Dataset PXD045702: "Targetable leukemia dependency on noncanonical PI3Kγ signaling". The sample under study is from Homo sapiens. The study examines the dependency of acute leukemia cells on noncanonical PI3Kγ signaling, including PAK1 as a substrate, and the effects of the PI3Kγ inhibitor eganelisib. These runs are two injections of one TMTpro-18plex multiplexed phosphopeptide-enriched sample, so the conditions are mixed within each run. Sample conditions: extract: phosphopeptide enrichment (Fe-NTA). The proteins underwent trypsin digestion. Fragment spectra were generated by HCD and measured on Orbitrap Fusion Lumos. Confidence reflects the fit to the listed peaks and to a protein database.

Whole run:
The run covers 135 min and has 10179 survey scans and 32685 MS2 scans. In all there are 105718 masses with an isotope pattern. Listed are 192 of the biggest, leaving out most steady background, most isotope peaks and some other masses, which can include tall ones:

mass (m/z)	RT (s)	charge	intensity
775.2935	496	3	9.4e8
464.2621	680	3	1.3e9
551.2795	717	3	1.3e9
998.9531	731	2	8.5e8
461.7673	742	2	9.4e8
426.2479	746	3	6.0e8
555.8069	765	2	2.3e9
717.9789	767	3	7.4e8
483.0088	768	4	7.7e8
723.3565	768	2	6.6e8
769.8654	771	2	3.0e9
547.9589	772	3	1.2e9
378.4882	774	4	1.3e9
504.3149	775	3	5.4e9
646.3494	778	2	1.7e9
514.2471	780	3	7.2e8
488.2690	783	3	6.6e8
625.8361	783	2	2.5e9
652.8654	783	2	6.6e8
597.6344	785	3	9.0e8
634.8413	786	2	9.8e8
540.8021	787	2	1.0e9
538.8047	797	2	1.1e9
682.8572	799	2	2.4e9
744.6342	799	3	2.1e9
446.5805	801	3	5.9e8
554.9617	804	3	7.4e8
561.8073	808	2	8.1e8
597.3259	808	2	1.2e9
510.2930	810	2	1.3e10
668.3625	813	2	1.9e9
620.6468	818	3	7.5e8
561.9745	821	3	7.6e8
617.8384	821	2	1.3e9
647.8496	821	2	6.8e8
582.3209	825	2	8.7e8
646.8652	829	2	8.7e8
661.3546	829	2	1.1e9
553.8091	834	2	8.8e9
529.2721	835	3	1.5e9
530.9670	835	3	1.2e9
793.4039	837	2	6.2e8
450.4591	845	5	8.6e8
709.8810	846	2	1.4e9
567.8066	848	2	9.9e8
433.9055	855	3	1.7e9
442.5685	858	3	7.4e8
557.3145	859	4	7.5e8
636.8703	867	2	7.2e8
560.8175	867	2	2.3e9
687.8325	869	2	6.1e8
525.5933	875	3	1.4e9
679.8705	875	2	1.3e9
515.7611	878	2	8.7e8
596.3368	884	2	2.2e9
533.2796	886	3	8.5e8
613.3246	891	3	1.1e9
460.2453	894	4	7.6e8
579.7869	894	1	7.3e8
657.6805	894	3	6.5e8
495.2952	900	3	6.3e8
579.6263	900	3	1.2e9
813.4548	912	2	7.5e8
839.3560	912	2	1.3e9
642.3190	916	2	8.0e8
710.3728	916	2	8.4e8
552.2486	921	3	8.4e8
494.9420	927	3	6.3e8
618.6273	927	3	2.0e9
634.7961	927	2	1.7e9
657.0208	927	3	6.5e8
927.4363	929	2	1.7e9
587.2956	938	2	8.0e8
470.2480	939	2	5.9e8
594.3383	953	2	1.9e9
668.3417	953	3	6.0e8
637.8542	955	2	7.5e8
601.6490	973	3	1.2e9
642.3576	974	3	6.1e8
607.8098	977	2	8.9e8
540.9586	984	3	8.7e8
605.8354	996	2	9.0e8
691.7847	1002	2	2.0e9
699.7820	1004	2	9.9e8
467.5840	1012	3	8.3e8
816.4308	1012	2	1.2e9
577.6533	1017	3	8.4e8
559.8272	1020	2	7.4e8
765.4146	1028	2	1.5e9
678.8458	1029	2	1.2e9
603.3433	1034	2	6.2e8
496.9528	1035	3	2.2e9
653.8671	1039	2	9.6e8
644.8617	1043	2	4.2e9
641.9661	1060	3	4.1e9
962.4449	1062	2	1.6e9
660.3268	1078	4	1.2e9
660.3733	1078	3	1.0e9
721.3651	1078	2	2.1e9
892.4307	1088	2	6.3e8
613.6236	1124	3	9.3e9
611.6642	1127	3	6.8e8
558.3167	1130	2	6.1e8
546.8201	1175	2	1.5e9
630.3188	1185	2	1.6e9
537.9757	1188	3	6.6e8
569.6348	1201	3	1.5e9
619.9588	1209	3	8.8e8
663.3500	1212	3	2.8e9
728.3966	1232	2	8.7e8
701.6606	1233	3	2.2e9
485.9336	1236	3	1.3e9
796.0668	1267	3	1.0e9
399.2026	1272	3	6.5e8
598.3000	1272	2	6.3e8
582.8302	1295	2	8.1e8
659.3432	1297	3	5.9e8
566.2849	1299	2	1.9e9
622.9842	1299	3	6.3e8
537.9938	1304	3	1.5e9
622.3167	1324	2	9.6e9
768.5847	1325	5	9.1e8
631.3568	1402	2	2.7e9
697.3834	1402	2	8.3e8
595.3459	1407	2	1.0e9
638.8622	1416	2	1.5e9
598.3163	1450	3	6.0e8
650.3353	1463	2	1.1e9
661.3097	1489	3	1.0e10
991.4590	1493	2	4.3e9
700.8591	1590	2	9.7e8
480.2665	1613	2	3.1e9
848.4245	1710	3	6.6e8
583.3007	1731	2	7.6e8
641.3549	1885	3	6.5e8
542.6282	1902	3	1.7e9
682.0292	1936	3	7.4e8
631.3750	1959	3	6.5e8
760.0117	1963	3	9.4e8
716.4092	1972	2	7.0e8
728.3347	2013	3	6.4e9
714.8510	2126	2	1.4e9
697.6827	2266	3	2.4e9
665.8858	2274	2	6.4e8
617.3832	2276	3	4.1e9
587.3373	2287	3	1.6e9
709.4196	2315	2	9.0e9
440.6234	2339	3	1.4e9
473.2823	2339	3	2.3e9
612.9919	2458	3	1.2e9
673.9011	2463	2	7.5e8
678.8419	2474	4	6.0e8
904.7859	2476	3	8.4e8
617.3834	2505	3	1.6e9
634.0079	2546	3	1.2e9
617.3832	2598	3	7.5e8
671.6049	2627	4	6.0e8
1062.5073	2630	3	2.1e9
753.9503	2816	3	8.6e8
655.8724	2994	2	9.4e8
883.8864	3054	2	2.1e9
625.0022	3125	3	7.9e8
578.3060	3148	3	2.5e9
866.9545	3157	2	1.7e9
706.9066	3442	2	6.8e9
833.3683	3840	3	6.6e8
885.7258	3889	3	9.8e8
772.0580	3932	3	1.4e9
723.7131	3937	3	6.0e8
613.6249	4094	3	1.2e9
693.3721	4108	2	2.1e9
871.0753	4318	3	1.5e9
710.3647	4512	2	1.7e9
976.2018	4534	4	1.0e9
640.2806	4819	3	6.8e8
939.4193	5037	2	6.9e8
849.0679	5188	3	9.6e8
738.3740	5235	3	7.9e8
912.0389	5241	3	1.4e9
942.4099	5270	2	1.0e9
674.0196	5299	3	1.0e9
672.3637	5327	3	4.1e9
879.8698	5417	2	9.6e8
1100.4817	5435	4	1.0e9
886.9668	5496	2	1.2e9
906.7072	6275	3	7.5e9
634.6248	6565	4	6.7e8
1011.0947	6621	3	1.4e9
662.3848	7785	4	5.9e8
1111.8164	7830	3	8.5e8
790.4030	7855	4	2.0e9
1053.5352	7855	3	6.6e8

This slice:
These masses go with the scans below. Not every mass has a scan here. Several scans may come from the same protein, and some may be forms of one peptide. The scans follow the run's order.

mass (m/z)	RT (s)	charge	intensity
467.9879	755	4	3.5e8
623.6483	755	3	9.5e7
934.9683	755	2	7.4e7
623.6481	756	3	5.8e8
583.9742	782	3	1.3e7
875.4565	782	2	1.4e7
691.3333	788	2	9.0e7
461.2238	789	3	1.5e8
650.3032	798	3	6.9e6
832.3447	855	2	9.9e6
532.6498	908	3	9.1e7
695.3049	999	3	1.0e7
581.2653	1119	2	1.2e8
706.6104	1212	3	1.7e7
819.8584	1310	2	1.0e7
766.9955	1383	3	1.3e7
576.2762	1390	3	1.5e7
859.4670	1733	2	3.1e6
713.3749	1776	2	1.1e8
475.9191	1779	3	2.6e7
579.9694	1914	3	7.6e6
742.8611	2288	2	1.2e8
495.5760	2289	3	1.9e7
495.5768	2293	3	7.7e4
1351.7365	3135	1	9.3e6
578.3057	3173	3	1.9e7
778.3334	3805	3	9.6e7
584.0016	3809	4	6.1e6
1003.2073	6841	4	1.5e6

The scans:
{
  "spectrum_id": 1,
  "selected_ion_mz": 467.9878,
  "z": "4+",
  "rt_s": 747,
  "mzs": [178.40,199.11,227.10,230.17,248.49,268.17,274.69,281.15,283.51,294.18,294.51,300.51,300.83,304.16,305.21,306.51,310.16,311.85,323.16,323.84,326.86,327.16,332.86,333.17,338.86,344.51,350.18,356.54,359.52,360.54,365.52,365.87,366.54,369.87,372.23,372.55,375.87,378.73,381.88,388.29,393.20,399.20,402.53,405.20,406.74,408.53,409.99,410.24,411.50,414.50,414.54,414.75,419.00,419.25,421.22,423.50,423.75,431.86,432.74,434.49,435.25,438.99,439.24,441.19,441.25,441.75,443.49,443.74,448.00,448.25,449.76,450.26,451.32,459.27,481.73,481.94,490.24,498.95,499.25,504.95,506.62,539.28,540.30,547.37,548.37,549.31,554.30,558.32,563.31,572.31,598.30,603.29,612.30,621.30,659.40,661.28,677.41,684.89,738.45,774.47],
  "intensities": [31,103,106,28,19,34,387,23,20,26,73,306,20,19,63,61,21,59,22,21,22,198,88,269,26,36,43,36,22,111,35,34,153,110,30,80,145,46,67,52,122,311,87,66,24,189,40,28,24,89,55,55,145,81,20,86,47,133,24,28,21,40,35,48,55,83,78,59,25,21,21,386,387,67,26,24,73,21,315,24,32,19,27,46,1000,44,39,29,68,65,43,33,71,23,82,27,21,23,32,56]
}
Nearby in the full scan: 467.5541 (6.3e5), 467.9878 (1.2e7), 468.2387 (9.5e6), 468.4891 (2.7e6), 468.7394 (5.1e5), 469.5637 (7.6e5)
Peak assignments: 451.32 y1; 548.37 y2; 274.69 y2(2+); 677.41 y3; 774.47 y4; 421.22 b4(2+); 281.15 b4(3+); 310.16 b5(3+); 661.28 b8(2+); 441.19 b8(3+); 659.40 y3-H2O; 378.73 y4-H2O(2+); 294.18 b3-H3PO4(2+); 372.23 b4-H3PO4(2+); 499.25 b6-H3PO4(2+); 612.30 b8-H3PO4(2+); 443.49 precursor-H3PO4(4+); 305.21 intact tag; 443.74 precursor-H3PO4(4+) M+1
Peptide: [+304.2071]-RGS[+79.9663]RSS[+79.9663]PEPK[+304.2071], 0.85; alternatively [+304.2071]-RGS[+79.9663]RS[+79.9663]SPEPK[+304.2071], 0.10
Source protein: Serine/arginine repetitive matrix protein 2 (SRRM2, Q9UQ35)

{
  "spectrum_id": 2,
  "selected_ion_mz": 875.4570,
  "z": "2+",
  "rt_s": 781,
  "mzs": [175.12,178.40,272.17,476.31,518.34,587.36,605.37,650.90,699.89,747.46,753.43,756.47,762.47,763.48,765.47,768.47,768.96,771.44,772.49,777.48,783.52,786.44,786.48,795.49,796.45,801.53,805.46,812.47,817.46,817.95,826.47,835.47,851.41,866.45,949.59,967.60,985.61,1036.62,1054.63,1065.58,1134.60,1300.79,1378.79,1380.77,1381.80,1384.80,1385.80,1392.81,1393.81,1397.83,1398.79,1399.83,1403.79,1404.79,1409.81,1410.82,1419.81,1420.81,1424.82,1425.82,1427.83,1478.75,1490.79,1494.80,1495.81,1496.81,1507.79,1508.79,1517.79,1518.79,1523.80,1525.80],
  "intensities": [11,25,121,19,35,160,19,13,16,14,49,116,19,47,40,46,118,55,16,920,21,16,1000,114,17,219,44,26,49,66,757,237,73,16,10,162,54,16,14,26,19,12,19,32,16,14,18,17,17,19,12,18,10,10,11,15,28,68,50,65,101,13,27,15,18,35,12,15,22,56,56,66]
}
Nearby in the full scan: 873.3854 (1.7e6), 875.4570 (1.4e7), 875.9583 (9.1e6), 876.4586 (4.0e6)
Peak assignments: 175.12 y1; 272.17 y2; 801.53 y4; 1065.58 y6; 518.34 b2; 783.52 y4-H2O; 967.60 y6-H3PO4; 1134.60 y7-H3PO4; 587.36 b3-H3PO4; 851.41 b5-H3PO4; 1380.77 b7-H3PO4; 826.47 precursor-H3PO4(2+); 866.45 precursor-H2O(2+)
Peptide: [+304.2071]-GRS[+79.9663]PS[+79.9663]PK[+304.2071]PR, 0.99
Source protein: Serine/arginine repetitive matrix protein 2 (SRRM2, Q9UQ35)

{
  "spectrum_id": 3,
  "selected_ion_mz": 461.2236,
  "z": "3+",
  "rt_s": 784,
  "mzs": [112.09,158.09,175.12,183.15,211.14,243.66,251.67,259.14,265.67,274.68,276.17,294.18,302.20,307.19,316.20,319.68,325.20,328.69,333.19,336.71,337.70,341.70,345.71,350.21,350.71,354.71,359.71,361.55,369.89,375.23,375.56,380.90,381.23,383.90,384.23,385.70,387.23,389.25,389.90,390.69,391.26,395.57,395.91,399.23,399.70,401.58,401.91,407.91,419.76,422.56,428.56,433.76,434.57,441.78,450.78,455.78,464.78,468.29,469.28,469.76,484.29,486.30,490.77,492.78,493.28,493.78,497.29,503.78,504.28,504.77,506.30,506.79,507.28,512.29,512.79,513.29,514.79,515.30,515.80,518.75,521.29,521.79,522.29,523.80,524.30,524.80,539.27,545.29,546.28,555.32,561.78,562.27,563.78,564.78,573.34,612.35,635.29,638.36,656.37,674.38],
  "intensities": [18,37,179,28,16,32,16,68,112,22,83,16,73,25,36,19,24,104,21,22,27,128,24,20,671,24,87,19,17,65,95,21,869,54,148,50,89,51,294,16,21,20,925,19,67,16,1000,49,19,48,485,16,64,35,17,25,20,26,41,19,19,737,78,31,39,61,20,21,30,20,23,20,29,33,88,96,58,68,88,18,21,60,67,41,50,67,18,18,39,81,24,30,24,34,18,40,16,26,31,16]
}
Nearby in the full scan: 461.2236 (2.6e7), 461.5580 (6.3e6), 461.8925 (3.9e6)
Peak assignments: 175.12 y1; 276.17 y2; 389.25 y3; 486.30 y4; 243.66 y4(2+); 158.09 y1-NH3; 259.14 y2-NH3; 468.29 y4-H2O; 469.28 y4-NH3; 555.32 y5-H3PO4; 635.29 y5-H2O; 656.37 y6-H3PO4; 328.69 y6-H3PO4(2+); 265.67 b2-H3PO4(2+); 316.20 b3-H3PO4(2+); 399.70 b4-H3PO4(2+); 428.56 precursor-H3PO4(3+); 112.09 imm. R-NH3
Peptide: [+304.2071]-S[+79.9663]RTS[+79.9663]PITR, 0.95
Source protein: Serine/arginine repetitive matrix protein 2 (SRRM2, Q9UQ35)

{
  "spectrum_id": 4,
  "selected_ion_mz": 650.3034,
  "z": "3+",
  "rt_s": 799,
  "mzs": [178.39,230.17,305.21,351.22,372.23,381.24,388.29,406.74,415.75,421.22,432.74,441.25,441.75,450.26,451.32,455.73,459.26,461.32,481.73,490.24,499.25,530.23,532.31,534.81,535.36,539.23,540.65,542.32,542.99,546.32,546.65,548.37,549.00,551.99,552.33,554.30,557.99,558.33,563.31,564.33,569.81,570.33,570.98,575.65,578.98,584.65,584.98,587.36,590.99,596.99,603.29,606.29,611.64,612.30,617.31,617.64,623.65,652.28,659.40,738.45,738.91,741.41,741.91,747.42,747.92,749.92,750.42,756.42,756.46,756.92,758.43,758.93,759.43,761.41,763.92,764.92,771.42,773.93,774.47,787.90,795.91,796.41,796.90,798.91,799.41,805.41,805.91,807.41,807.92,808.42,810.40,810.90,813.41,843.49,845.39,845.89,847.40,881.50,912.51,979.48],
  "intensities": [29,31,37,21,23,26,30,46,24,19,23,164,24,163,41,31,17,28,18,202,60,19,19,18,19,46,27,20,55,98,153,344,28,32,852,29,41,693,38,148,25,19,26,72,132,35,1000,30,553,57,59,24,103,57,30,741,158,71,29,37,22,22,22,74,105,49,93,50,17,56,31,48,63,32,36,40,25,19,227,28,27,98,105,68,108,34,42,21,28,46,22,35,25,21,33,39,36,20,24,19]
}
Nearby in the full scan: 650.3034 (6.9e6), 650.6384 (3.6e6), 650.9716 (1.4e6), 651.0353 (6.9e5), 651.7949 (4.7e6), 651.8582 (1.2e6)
Against scan 1, the neutral mass is about 79.97 Da heavier. The peaks in common include scan 1's b4(2+), y1, y2 and y4.
Peak assignments: 451.32 y1; 548.37 y2; 774.47 y4; 461.32 b1; 421.22 b4(2+); 659.40 y3-H2O; 756.46 y4-H2O; 843.49 y5-H3PO4; 587.36 b3-H3PO4; 372.23 b4-H3PO4(2+); 455.73 b5-H3PO4(2+); 539.23 b6-H3PO4(2+); 652.28 b8-H3PO4(2+); 617.64 precursor-H3PO4(3+); 305.21 intact tag
Peptide: [+304.2071]-RGS[+79.9663]RS[+79.9663]S[+79.9663]PEPK[+304.2071], 0.95
Source protein: Serine/arginine repetitive matrix protein 2 (SRRM2, Q9UQ35)

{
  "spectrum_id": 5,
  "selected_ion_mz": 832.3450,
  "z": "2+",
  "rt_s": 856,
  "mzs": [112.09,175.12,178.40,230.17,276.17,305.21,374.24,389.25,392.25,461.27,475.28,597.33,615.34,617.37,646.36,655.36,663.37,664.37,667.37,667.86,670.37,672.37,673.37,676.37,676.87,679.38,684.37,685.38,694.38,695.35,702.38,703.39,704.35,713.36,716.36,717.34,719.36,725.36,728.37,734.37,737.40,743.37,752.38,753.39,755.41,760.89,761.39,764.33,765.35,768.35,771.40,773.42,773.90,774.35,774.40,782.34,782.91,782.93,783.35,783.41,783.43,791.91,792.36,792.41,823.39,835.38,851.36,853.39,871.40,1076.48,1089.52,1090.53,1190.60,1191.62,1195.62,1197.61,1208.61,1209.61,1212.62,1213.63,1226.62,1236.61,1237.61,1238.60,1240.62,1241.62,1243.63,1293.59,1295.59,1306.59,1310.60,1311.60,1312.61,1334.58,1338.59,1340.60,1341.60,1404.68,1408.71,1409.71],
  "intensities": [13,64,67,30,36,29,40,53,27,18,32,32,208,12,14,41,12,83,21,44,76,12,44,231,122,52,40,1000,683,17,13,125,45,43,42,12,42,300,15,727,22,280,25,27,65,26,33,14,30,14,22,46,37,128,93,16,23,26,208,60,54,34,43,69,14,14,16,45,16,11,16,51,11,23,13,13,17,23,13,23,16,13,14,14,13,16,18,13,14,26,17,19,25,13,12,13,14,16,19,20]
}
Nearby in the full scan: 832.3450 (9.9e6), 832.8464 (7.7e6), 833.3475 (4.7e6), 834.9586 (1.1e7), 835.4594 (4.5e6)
Peak assignments: 175.12 y1; 276.17 y2; 389.25 y3; 615.34 y5; 782.34 y6; 392.25 b1; 597.33 y5-H2O; 684.37 y6-H3PO4; 764.33 y6-H2O; 851.36 y7-H3PO4; 461.27 b2-H3PO4; 617.37 b3-H3PO4; 783.35 precursor-H3PO4(2+); 112.09 imm. R-NH3; 305.21 intact tag
Peptide: [+304.2071]-SS[+79.9663]RS[+79.9663]S[+79.9663]PELTR, 0.60; alternatively [+304.2071]-S[+79.9663]SRS[+79.9663]S[+79.9663]PELTR, 0.25
Source protein: Serine/arginine repetitive matrix protein 2 (SRRM2, Q9UQ35)

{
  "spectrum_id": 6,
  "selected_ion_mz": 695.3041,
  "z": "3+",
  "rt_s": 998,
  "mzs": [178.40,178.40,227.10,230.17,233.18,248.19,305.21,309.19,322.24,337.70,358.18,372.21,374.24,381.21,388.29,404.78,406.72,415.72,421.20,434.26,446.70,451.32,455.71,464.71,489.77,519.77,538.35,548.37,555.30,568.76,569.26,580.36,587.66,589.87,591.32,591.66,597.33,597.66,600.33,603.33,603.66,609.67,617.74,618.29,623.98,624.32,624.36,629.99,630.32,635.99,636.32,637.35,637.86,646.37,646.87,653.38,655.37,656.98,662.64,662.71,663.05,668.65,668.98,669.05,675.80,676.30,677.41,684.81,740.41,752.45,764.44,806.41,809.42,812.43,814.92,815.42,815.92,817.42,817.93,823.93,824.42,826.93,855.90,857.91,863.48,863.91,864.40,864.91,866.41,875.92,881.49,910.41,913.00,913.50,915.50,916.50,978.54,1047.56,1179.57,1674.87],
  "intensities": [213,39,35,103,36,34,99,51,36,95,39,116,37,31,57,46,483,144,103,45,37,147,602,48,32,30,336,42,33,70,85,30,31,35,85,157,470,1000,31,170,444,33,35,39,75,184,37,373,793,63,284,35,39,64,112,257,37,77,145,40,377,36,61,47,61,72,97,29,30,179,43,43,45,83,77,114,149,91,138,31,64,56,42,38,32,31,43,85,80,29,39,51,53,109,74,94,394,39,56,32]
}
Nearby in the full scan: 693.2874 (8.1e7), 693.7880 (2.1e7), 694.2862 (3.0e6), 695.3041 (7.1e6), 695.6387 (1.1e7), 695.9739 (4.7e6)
Peak assignments: 451.32 y1; 538.35 y2; 653.38 y3; 752.45 y4; 881.49 y5; 978.54 y6; 489.77 y6(2+); 358.18 b3(2+); 863.48 y5-H2O; 1047.56 y7-H3PO4; 309.19 b3-H3PO4(2+); 337.70 b4-H3PO4(2+); 421.20 b5-H3PO4(2+); 617.74 b8-H3PO4(2+); 662.64 precursor-H3PO4(3+); 305.21 intact tag
Peptide: [+304.2071]-S[+79.9663]RSGS[+79.9663]S[+79.9663]PEVDSK[+304.2071], 0.85; alternatively [+304.2071]-SRS[+79.9663]GS[+79.9663]S[+79.9663]PEVDSK[+304.2071], 0.15
Source protein: Serine/arginine repetitive matrix protein 2 (SRRM2, Q9UQ35)

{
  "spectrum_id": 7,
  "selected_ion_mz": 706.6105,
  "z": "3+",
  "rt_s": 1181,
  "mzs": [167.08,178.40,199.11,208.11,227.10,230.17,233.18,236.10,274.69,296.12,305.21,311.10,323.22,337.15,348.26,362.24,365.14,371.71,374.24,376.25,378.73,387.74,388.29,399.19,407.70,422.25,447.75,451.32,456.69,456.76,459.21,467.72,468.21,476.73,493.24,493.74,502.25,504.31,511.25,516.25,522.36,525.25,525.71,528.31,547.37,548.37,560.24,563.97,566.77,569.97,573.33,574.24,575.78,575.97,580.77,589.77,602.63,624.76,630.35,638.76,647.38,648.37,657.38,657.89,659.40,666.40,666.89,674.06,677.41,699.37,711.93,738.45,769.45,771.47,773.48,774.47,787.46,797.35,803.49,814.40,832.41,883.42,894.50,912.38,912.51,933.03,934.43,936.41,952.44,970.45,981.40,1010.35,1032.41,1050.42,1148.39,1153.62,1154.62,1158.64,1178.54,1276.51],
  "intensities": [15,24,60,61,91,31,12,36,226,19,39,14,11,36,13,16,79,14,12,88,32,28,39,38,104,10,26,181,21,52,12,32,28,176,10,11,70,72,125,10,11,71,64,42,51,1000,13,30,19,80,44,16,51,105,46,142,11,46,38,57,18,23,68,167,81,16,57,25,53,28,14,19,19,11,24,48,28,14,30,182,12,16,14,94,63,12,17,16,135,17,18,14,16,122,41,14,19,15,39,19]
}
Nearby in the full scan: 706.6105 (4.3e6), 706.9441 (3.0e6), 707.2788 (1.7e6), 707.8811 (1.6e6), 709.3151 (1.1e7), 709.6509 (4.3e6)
Peak assignments: 451.32 y1; 548.37 y2; 274.69 y2(2+); 677.41 y3; 774.47 y4; 387.74 y4(2+); 376.25 b1; 504.31 b2; 1010.35 b6; 659.40 y3-H2O; 378.73 y4-H2O(2+); 422.25 y5-H3PO4(2+); 573.33 b3-H3PO4; 630.35 b4-H3PO4; 797.35 b5-H3PO4; 912.38 b6-H3PO4; 348.26 a1; 305.21 intact tag
Peptide: [+304.2071]-AQS[+79.9663]GS[+79.9663]DS[+79.9663]S[+79.9663]PEPK[+304.2071], 0.98
Source protein: Serine/arginine repetitive matrix protein 2 (SRRM2, Q9UQ35)

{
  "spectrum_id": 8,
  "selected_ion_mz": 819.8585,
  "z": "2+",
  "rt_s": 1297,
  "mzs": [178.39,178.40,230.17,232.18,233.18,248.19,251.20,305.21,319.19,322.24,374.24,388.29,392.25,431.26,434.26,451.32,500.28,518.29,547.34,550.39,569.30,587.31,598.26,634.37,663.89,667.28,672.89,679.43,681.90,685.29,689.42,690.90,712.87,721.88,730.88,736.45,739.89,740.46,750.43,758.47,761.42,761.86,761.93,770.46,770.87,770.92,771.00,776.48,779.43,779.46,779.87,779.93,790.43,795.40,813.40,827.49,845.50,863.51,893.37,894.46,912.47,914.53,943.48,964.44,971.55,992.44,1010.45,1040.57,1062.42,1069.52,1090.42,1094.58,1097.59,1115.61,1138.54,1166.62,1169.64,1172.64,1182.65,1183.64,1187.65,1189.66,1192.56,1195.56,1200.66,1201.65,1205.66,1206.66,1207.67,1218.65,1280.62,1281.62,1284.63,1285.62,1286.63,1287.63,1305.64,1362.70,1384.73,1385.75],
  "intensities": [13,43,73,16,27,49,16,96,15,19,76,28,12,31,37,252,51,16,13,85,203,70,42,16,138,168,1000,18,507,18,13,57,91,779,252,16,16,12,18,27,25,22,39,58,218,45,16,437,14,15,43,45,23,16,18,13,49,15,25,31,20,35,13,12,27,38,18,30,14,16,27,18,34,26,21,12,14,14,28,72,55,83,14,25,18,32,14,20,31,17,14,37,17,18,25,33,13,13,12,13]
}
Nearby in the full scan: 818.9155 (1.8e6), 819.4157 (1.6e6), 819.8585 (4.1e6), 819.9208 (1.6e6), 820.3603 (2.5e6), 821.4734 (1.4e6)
Peak assignments: 451.32 y1; 550.39 y2; 679.43 y3; 776.48 y4; 943.48 y5; 758.47 y4-H2O; 845.50 y5-H3PO4; 1069.52 y7-H3PO4; 431.26 b2-H3PO4; 598.26 b3-H3PO4; 1090.42 b7-H3PO4; 770.87 precursor-H3PO4(2+); 305.21 intact tag
Peptide: [+304.2071]-S[+79.9663]GS[+79.9663]S[+79.9663]PEVK[+304.2071], 0.99
Source protein: Serine/arginine repetitive matrix protein 2 (SRRM2, Q9UQ35)

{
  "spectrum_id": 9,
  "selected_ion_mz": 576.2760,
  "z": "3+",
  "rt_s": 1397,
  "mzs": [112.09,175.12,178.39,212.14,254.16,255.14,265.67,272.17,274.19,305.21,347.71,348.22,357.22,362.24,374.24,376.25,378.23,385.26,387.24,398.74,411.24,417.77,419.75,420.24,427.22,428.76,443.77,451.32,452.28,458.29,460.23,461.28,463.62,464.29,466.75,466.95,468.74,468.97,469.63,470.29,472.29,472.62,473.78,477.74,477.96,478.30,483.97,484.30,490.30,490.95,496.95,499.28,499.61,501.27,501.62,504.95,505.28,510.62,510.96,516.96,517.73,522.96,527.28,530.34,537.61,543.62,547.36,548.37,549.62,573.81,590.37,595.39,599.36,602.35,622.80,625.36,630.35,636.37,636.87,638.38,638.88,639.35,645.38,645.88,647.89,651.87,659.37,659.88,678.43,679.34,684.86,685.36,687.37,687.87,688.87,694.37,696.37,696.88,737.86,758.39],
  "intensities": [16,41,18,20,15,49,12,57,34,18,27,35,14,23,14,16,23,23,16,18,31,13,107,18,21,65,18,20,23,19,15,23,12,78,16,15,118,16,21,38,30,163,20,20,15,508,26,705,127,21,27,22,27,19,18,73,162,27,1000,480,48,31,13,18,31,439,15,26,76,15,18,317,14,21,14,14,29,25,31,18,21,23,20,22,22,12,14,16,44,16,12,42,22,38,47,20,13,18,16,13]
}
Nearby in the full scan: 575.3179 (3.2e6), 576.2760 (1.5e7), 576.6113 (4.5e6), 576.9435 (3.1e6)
Peak assignments: 175.12 y1; 272.17 y2; 385.26 y3; 595.39 y5; 466.75 y7(2+); 254.16 y2-H2O; 255.14 y2-NH3; 678.43 y6-H3PO4; 758.39 y6-H2O; 417.77 y7-H3PO4(2+); 501.27 y8-H3PO4(2+); 530.34 b2-H3PO4; 265.67 b2-H3PO4(2+); 427.22 b4-H3PO4(2+); 517.73 b5-H3PO4(2+); 622.80 b7-H3PO4(2+); 679.34 b8-H3PO4(2+); 543.62 precursor-H3PO4(3+); 112.09 imm. R-NH3; 305.21 intact tag
Peptide: [+304.2071]-S[+79.9663]RS[+79.9663]RT[+79.9663]PLLPR, 0.98
Source protein: Serine/arginine repetitive matrix protein 2 (SRRM2, Q9UQ35)

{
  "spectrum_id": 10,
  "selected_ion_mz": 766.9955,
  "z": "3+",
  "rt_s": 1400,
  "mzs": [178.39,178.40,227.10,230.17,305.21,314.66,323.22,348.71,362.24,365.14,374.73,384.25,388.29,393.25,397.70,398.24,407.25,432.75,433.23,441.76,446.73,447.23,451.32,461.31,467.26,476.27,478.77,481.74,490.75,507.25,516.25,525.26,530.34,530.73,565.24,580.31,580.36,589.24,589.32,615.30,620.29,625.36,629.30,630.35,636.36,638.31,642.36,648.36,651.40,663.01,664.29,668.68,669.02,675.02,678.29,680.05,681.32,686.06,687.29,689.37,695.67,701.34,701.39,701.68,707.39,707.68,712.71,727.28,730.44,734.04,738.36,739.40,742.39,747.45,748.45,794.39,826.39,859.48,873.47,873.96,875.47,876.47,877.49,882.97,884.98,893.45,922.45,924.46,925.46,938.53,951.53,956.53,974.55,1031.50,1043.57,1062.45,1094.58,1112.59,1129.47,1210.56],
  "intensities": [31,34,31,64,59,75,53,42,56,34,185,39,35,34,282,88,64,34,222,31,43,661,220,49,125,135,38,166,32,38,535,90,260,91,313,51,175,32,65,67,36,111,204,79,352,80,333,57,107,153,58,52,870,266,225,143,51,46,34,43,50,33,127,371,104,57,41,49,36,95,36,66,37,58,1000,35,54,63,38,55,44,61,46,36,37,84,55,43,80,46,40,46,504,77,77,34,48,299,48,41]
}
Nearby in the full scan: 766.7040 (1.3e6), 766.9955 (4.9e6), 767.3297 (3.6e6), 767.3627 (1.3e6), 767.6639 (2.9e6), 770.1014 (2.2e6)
Peak assignments: 451.32 y1; 580.36 y2; 651.40 y3; 748.45 y4; 374.73 y4(2+); 877.49 y5; 974.55 y6; 461.31 b1; 314.66 b2(2+); 730.44 y4-H2O; 859.48 y5-H2O; 956.53 y6-H2O; 478.77 y6-H2O(2+); 1043.57 y7-H3PO4; 1210.56 y8-H3PO4; 530.34 b2-H3PO4; 794.39 b4-H3PO4; 397.70 b4-H3PO4(2+); 893.45 b5-H3PO4; 447.23 b5-H3PO4(2+); 530.73 b6-H3PO4(2+); 727.28 b9-H3PO4(2+); 305.21 intact tag
Peptide: [+304.2071]-RS[+79.9663]PS[+79.9663]VS[+79.9663]S[+79.9663]PEPAEK[+304.2071], 0.99
Source protein: Serine/arginine repetitive matrix protein 2 (SRRM2, Q9UQ35)

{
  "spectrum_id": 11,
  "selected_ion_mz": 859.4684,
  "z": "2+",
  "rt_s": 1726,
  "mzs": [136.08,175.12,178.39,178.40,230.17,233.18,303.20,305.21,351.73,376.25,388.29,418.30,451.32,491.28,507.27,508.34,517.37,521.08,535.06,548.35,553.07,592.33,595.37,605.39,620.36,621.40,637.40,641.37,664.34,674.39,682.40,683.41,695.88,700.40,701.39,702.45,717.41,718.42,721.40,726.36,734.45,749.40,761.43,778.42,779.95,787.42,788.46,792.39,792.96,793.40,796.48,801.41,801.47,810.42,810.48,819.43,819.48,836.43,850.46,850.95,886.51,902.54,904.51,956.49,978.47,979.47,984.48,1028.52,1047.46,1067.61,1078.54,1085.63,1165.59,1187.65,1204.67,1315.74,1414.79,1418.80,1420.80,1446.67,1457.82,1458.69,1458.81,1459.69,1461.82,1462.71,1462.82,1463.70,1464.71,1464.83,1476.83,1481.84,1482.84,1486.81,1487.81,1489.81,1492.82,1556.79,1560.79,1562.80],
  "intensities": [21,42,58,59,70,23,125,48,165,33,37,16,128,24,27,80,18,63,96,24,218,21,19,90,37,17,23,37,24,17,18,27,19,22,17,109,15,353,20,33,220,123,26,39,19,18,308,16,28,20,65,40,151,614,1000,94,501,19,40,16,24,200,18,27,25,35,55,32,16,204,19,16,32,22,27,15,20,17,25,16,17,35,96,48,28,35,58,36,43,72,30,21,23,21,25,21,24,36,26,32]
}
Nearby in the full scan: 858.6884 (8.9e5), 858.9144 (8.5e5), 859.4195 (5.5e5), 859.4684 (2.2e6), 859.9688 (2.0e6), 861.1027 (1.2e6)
Peak assignments: 451.32 y1; 637.40 y2; 734.45 y3; 902.54 y5; 548.35 b2; 984.48 b6; 788.46 y4-NH3; 718.42 b4-H3PO4; 886.51 b6-H3PO4; 621.40 a3; 956.49 a6; 810.48 precursor-H3PO4(2+); 850.46 precursor-H2O(2+); 850.95 precursor-NH3(2+); 305.21 intact tag
Peptide: [+304.2071]-SRTS[+79.9663]PAPWK[+304.2071], 0.85; alternatively [+304.2071]-SRT[+79.9663]SPAPWK[+304.2071], 0.10
Source protein: Serine/arginine repetitive matrix protein 2 (SRRM2, Q9UQ35)

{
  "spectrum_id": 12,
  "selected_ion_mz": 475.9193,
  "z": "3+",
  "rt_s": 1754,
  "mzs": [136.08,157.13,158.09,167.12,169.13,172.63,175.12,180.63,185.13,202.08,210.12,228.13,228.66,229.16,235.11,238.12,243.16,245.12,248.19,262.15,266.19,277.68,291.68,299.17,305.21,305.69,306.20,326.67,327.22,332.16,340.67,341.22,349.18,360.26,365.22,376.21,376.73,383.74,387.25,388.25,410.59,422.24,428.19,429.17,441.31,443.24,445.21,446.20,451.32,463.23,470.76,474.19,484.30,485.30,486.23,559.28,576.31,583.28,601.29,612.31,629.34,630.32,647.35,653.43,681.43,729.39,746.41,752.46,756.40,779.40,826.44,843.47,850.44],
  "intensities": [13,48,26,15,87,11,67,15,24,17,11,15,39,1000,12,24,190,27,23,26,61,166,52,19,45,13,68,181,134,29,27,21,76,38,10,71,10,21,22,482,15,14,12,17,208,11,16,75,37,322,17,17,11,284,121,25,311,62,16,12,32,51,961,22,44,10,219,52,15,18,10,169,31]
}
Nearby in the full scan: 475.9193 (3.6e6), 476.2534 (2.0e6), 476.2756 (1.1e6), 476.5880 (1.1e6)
Peak assignments: 175.12 y1; 262.15 y2; 349.18 y3; 463.23 y4; 576.31 y5; 647.35 y6; 746.41 y7; 843.47 y8; 422.24 y8(2+); 470.76 y9(2+); 486.23 b1; 583.28 b2; 779.40 b4; 850.44 b5; 158.09 y1-NH3; 245.12 y2-NH3; 332.16 y3-NH3; 445.21 y4-H2O; 446.20 y4-NH3; 559.28 y5-NH3; 629.34 y6-H2O; 630.32 y6-NH3; 729.39 y7-NH3; 826.44 y8-NH3; 485.30 b2-H3PO4; 681.43 b4-H3PO4; 752.46 b5-H3PO4; 157.13 int(AL-CO); 185.13 int(AL); 202.08 int(NS); 228.13 int(LN); 299.17 int(ALN); 365.22 int(PPVA); 305.21 intact tag
Peptide: [+304.2071]-T[+79.9663]PPVALNSSR, 0.99
Source protein: Serine/arginine repetitive matrix protein 2 (SRRM2, Q9UQ35)

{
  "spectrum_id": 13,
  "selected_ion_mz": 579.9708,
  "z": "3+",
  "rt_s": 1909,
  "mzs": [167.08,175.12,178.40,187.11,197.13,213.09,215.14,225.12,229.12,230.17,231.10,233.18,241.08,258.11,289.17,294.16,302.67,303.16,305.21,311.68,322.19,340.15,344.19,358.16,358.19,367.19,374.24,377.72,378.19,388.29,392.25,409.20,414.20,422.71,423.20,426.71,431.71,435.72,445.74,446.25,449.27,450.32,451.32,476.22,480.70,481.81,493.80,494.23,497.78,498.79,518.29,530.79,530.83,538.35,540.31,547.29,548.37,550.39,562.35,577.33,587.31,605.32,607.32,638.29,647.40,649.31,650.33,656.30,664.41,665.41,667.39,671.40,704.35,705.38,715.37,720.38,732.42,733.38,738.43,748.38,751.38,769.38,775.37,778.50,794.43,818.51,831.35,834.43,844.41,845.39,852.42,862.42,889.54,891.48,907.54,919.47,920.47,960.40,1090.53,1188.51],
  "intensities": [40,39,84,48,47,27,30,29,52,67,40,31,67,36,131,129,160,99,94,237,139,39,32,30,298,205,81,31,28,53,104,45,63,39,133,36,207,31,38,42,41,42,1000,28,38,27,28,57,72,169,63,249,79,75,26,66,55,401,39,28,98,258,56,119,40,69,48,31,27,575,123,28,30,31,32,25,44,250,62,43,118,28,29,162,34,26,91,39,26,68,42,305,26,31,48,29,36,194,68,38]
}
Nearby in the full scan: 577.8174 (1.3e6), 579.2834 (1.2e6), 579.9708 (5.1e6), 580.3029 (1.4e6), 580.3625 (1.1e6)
Peak assignments: 451.32 y1; 550.39 y2; 665.41 y3; 778.50 y4; 907.54 y5; 392.25 b1; 449.27 b2; 831.35 b5; 960.40 b6; 1188.51 b8; 647.40 y3-H2O; 889.54 y5-H2O; 518.29 b3-H3PO4; 605.32 b4-H3PO4; 733.38 b5-H3PO4; 862.42 b6-H3PO4; 1090.53 b8-H3PO4; 340.15 int(ELD-H2O); 358.16 int(ELD); 305.21 intact tag
Peptide: [+304.2071]-SGS[+79.9663]SQELDVK[+304.2071], 0.75; alternatively [+304.2071]-SGSS[+79.9663]QELDVK[+304.2071], 0.20
Source protein: Serine/arginine repetitive matrix protein 2 (SRRM2, Q9UQ35)

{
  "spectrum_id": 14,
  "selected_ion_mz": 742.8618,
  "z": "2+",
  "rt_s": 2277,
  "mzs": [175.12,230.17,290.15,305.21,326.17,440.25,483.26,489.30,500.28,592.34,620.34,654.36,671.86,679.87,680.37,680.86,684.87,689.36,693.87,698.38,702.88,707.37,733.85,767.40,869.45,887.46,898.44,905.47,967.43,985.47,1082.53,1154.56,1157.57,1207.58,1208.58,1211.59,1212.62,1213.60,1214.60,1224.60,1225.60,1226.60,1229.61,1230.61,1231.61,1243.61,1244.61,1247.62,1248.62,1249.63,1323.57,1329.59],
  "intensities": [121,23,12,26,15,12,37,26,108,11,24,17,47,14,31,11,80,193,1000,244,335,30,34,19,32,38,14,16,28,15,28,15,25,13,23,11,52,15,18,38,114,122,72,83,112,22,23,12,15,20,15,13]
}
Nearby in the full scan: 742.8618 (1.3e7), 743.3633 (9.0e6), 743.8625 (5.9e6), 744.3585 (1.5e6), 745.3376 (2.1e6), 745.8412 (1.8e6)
Peak assignments: 175.12 y1; 290.15 y2; 500.28 y4; 698.38 y6; 489.30 b2; 620.34 b3; 483.26 y4-NH3; 680.37 y6-H2O; 767.40 y7-H3PO4; 898.44 y8-H3PO4; 985.47 y9-H3PO4; 689.36 b4-H3PO4; 887.46 b6-H3PO4; 967.43 b6-H2O; 1212.62 b9-H3PO4; 592.34 a3; 693.87 precursor-H3PO4(2+); 733.85 precursor-H2O(2+); 326.17 int(PLD); 305.21 intact tag
Peptide: [+304.2071]-PSMS[+79.9663]PTPLDR, 0.98
Source protein: Serine/arginine repetitive matrix protein 2 (SRRM2, Q9UQ35)

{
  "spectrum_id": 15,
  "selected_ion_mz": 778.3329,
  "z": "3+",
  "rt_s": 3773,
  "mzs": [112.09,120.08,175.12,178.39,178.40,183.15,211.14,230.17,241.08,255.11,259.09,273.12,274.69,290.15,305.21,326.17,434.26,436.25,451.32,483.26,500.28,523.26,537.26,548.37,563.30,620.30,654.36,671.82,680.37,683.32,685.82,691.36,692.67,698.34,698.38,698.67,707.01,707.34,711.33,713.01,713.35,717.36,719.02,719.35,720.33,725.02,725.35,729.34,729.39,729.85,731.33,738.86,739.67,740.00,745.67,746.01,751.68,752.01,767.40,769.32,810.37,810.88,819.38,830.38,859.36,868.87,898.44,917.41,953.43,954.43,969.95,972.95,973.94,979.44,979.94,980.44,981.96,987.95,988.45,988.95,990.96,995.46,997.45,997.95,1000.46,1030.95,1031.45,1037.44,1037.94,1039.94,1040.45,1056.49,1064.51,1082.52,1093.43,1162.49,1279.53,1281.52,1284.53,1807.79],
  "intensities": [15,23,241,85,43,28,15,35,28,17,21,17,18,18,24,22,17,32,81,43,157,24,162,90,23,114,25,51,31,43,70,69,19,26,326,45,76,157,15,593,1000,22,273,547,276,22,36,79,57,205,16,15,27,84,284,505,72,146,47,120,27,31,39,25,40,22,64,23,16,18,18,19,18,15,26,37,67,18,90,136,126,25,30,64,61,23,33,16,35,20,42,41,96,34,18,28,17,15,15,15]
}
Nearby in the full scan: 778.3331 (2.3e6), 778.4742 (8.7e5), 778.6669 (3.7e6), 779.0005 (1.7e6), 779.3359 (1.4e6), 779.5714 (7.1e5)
Compared with scan 14, this peptide measures about 848.27 Da heavier. The peaks in common include scan 14's y1, y2, y4 and y6.
Peak assignments: 175.12 y1; 290.15 y2; 500.28 y4; 698.38 y6; 436.25 b1; 683.32 b3; 830.38 b4; 917.41 b5; 537.26 b6(2+); 273.12 y2-NH3; 483.26 y4-NH3; 680.37 y6-H2O; 767.40 y7-H3PO4; 898.44 y8-H3PO4; 1162.49 y10-H3PO4; 1056.49 b6-NH3; 620.30 b8-H3PO4(2+); 685.82 b9-H3PO4(2+); 769.32 b10-H3PO4(2+); 1030.95 b15-H3PO4(2+); 745.67 precursor-H3PO4(3+); 326.17 int(PLD); 112.09 imm. R-NH3; 120.08 imm. F; 305.21 intact tag; 746.01 precursor-H3PO4(3+) M+1; 1031.45 b15-H3PO4(2+) M+1
Peptide: [+304.2071]-MSC[+57.0215]FSRPS[+79.9663]MS[+79.9663]PTPLDR, 0.98
Source protein: Serine/arginine repetitive matrix protein 2 (SRRM2, Q9UQ35)

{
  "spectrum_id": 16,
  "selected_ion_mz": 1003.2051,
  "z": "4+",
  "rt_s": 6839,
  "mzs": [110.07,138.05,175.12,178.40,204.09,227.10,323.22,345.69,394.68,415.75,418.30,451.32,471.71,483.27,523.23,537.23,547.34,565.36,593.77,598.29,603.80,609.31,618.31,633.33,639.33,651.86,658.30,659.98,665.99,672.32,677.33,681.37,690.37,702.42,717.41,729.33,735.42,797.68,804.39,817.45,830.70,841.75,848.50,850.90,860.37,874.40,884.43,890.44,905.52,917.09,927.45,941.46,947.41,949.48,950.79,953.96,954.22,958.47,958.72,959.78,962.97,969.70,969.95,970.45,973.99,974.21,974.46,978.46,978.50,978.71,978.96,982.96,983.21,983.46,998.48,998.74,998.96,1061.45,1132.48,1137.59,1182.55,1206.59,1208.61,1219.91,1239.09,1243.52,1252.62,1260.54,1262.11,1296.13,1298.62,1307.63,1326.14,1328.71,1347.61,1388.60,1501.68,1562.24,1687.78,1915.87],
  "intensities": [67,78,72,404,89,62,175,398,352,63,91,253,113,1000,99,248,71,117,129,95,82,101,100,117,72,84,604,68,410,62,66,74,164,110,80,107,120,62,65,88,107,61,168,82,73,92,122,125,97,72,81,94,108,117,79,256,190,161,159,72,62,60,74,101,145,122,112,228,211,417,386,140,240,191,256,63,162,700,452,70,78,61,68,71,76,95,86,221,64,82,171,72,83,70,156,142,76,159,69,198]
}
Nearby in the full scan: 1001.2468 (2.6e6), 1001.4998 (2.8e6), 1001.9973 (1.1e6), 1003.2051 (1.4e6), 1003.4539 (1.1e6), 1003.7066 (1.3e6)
Peak assignments: 175.12 y1; 483.27 y5; 598.29 y6; 729.33 y7; 860.37 y8; 947.41 y9; 1061.45 y11; 1132.48 y12; 1260.54 y13; 1388.60 y14; 1501.68 y15; 1687.78 y17; 1915.87 y19; 1347.61 y26(2+); 394.68 b3(2+); 471.71 b5(2+); 537.23 b6(2+); 593.77 b7(2+); 658.30 b8(2+); 874.40 b20(3+); 917.09 b21(3+); 959.78 b22(3+); 983.46 b23(3+); 1243.52 y13-NH3; 1298.62 y26-H3PO4(2+); 1562.24 y31-H3PO4(2+); 690.37 b3-H3PO4; 345.69 b3-H3PO4(2+); 609.31 b8-H3PO4(2+); 998.48 b15-H3PO4(2+); 1262.11 b20-H3PO4(2+); 1326.14 b21-H3PO4(2+); 978.46 precursor-H3PO4(4+); 227.10 int(EP); 978.71 precursor-H3PO4(4+) M+1; 978.96 precursor-H3PO4(4+) M+2
Peptide: [+304.2071]-C[+57.0215]RS[+79.9663]PGMLEPLGSSRT[+79.9663]PMSVLQQAGGSMMDGPGPR with an M+1 precursor, 0.50; alternatively [+304.2071]-C[+57.0215]RS[+79.9663]PGMLEPLGSS[+79.9663]RTPMSVLQQAGGSMMDGPGPR with an M+1 precursor, 0.25; alternatively [+304.2071]-C[+57.0215]RS[+79.9663]PGMLEPLGS[+79.9663]SRTPMSVLQQAGGSMMDGPGPR with an M+1 precursor, 0.20
Source protein: Serine/arginine repetitive matrix protein 2 (SRRM2, Q9UQ35)

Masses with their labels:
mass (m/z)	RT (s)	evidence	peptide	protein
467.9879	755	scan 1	[+304.2071]-RGS[+79.9663]RSS[+79.9663]PEPK[+304.2071] (site uncertain)	SRRM2
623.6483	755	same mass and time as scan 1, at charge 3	[+304.2071]-RGS[+79.9663]RSS[+79.9663]PEPK[+304.2071] (site uncertain)	SRRM2
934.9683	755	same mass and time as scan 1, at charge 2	[+304.2071]-RGS[+79.9663]RSS[+79.9663]PEPK[+304.2071] (site uncertain)	SRRM2
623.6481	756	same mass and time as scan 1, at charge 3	[+304.2071]-RGS[+79.9663]RSS[+79.9663]PEPK[+304.2071] (site uncertain)	SRRM2
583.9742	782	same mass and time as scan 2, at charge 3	[+304.2071]-GRS[+79.9663]PS[+79.9663]PK[+304.2071]PR	SRRM2
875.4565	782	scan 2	[+304.2071]-GRS[+79.9663]PS[+79.9663]PK[+304.2071]PR	SRRM2
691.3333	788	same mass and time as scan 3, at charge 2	[+304.2071]-S[+79.9663]RTS[+79.9663]PITR	SRRM2
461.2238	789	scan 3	[+304.2071]-S[+79.9663]RTS[+79.9663]PITR	SRRM2
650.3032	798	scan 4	[+304.2071]-RGS[+79.9663]RS[+79.9663]S[+79.9663]PEPK[+304.2071]	SRRM2
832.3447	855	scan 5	[+304.2071]-SS[+79.9663]RS[+79.9663]S[+79.9663]PELTR (site uncertain)	SRRM2
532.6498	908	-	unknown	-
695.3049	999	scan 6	[+304.2071]-S[+79.9663]RSGS[+79.9663]S[+79.9663]PEVDSK[+304.2071] (site uncertain)	SRRM2
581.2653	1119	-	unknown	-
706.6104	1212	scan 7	[+304.2071]-AQS[+79.9663]GS[+79.9663]DS[+79.9663]S[+79.9663]PEPK[+304.2071]	SRRM2
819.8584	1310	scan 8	[+304.2071]-S[+79.9663]GS[+79.9663]S[+79.9663]PEVK[+304.2071]	SRRM2
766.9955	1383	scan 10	[+304.2071]-RS[+79.9663]PS[+79.9663]VS[+79.9663]S[+79.9663]PEPAEK[+304.2071]	SRRM2
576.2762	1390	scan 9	[+304.2071]-S[+79.9663]RS[+79.9663]RT[+79.9663]PLLPR	SRRM2
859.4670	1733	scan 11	[+304.2071]-SRTS[+79.9663]PAPWK[+304.2071] (site uncertain)	SRRM2
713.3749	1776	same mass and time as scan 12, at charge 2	[+304.2071]-T[+79.9663]PPVALNSSR	SRRM2
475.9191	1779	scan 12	[+304.2071]-T[+79.9663]PPVALNSSR	SRRM2
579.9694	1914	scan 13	[+304.2071]-SGS[+79.9663]SQELDVK[+304.2071] (site uncertain)	SRRM2
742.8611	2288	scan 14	[+304.2071]-PSMS[+79.9663]PTPLDR	SRRM2
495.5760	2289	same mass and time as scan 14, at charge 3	[+304.2071]-PSMS[+79.9663]PTPLDR	SRRM2
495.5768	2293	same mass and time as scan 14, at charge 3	[+304.2071]-PSMS[+79.9663]PTPLDR	SRRM2
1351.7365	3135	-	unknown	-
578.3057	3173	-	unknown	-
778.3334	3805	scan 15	[+304.2071]-MSC[+57.0215]FSRPS[+79.9663]MS[+79.9663]PTPLDR	SRRM2
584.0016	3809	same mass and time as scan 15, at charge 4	[+304.2071]-MSC[+57.0215]FSRPS[+79.9663]MS[+79.9663]PTPLDR	SRRM2
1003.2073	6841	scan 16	[+304.2071]-C[+57.0215]RS[+79.9663]PGMLEPLGSSRT[+79.9663]PMSVLQQAGGSMMDGPGPR with an M+1 precursor (site uncertain)	SRRM2

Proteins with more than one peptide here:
- Scans 1, 2, 3, 4, 5, 6, 7, 8, 9, 10, 11, 12, 13, 14, 15 and 16: 15 peptides of Serine/arginine repetitive matrix protein 2 (SRRM2, Q9UQ35). These scans cover residues 1539-1548, 1577-1588, 1598-1605, 1614-1625, 1670-1679, 1690-1699, 1726-1738, 1760-1768, 1854-1862, 1972-1979, 2030-2039 and 2104-2163 of its 2752 residues.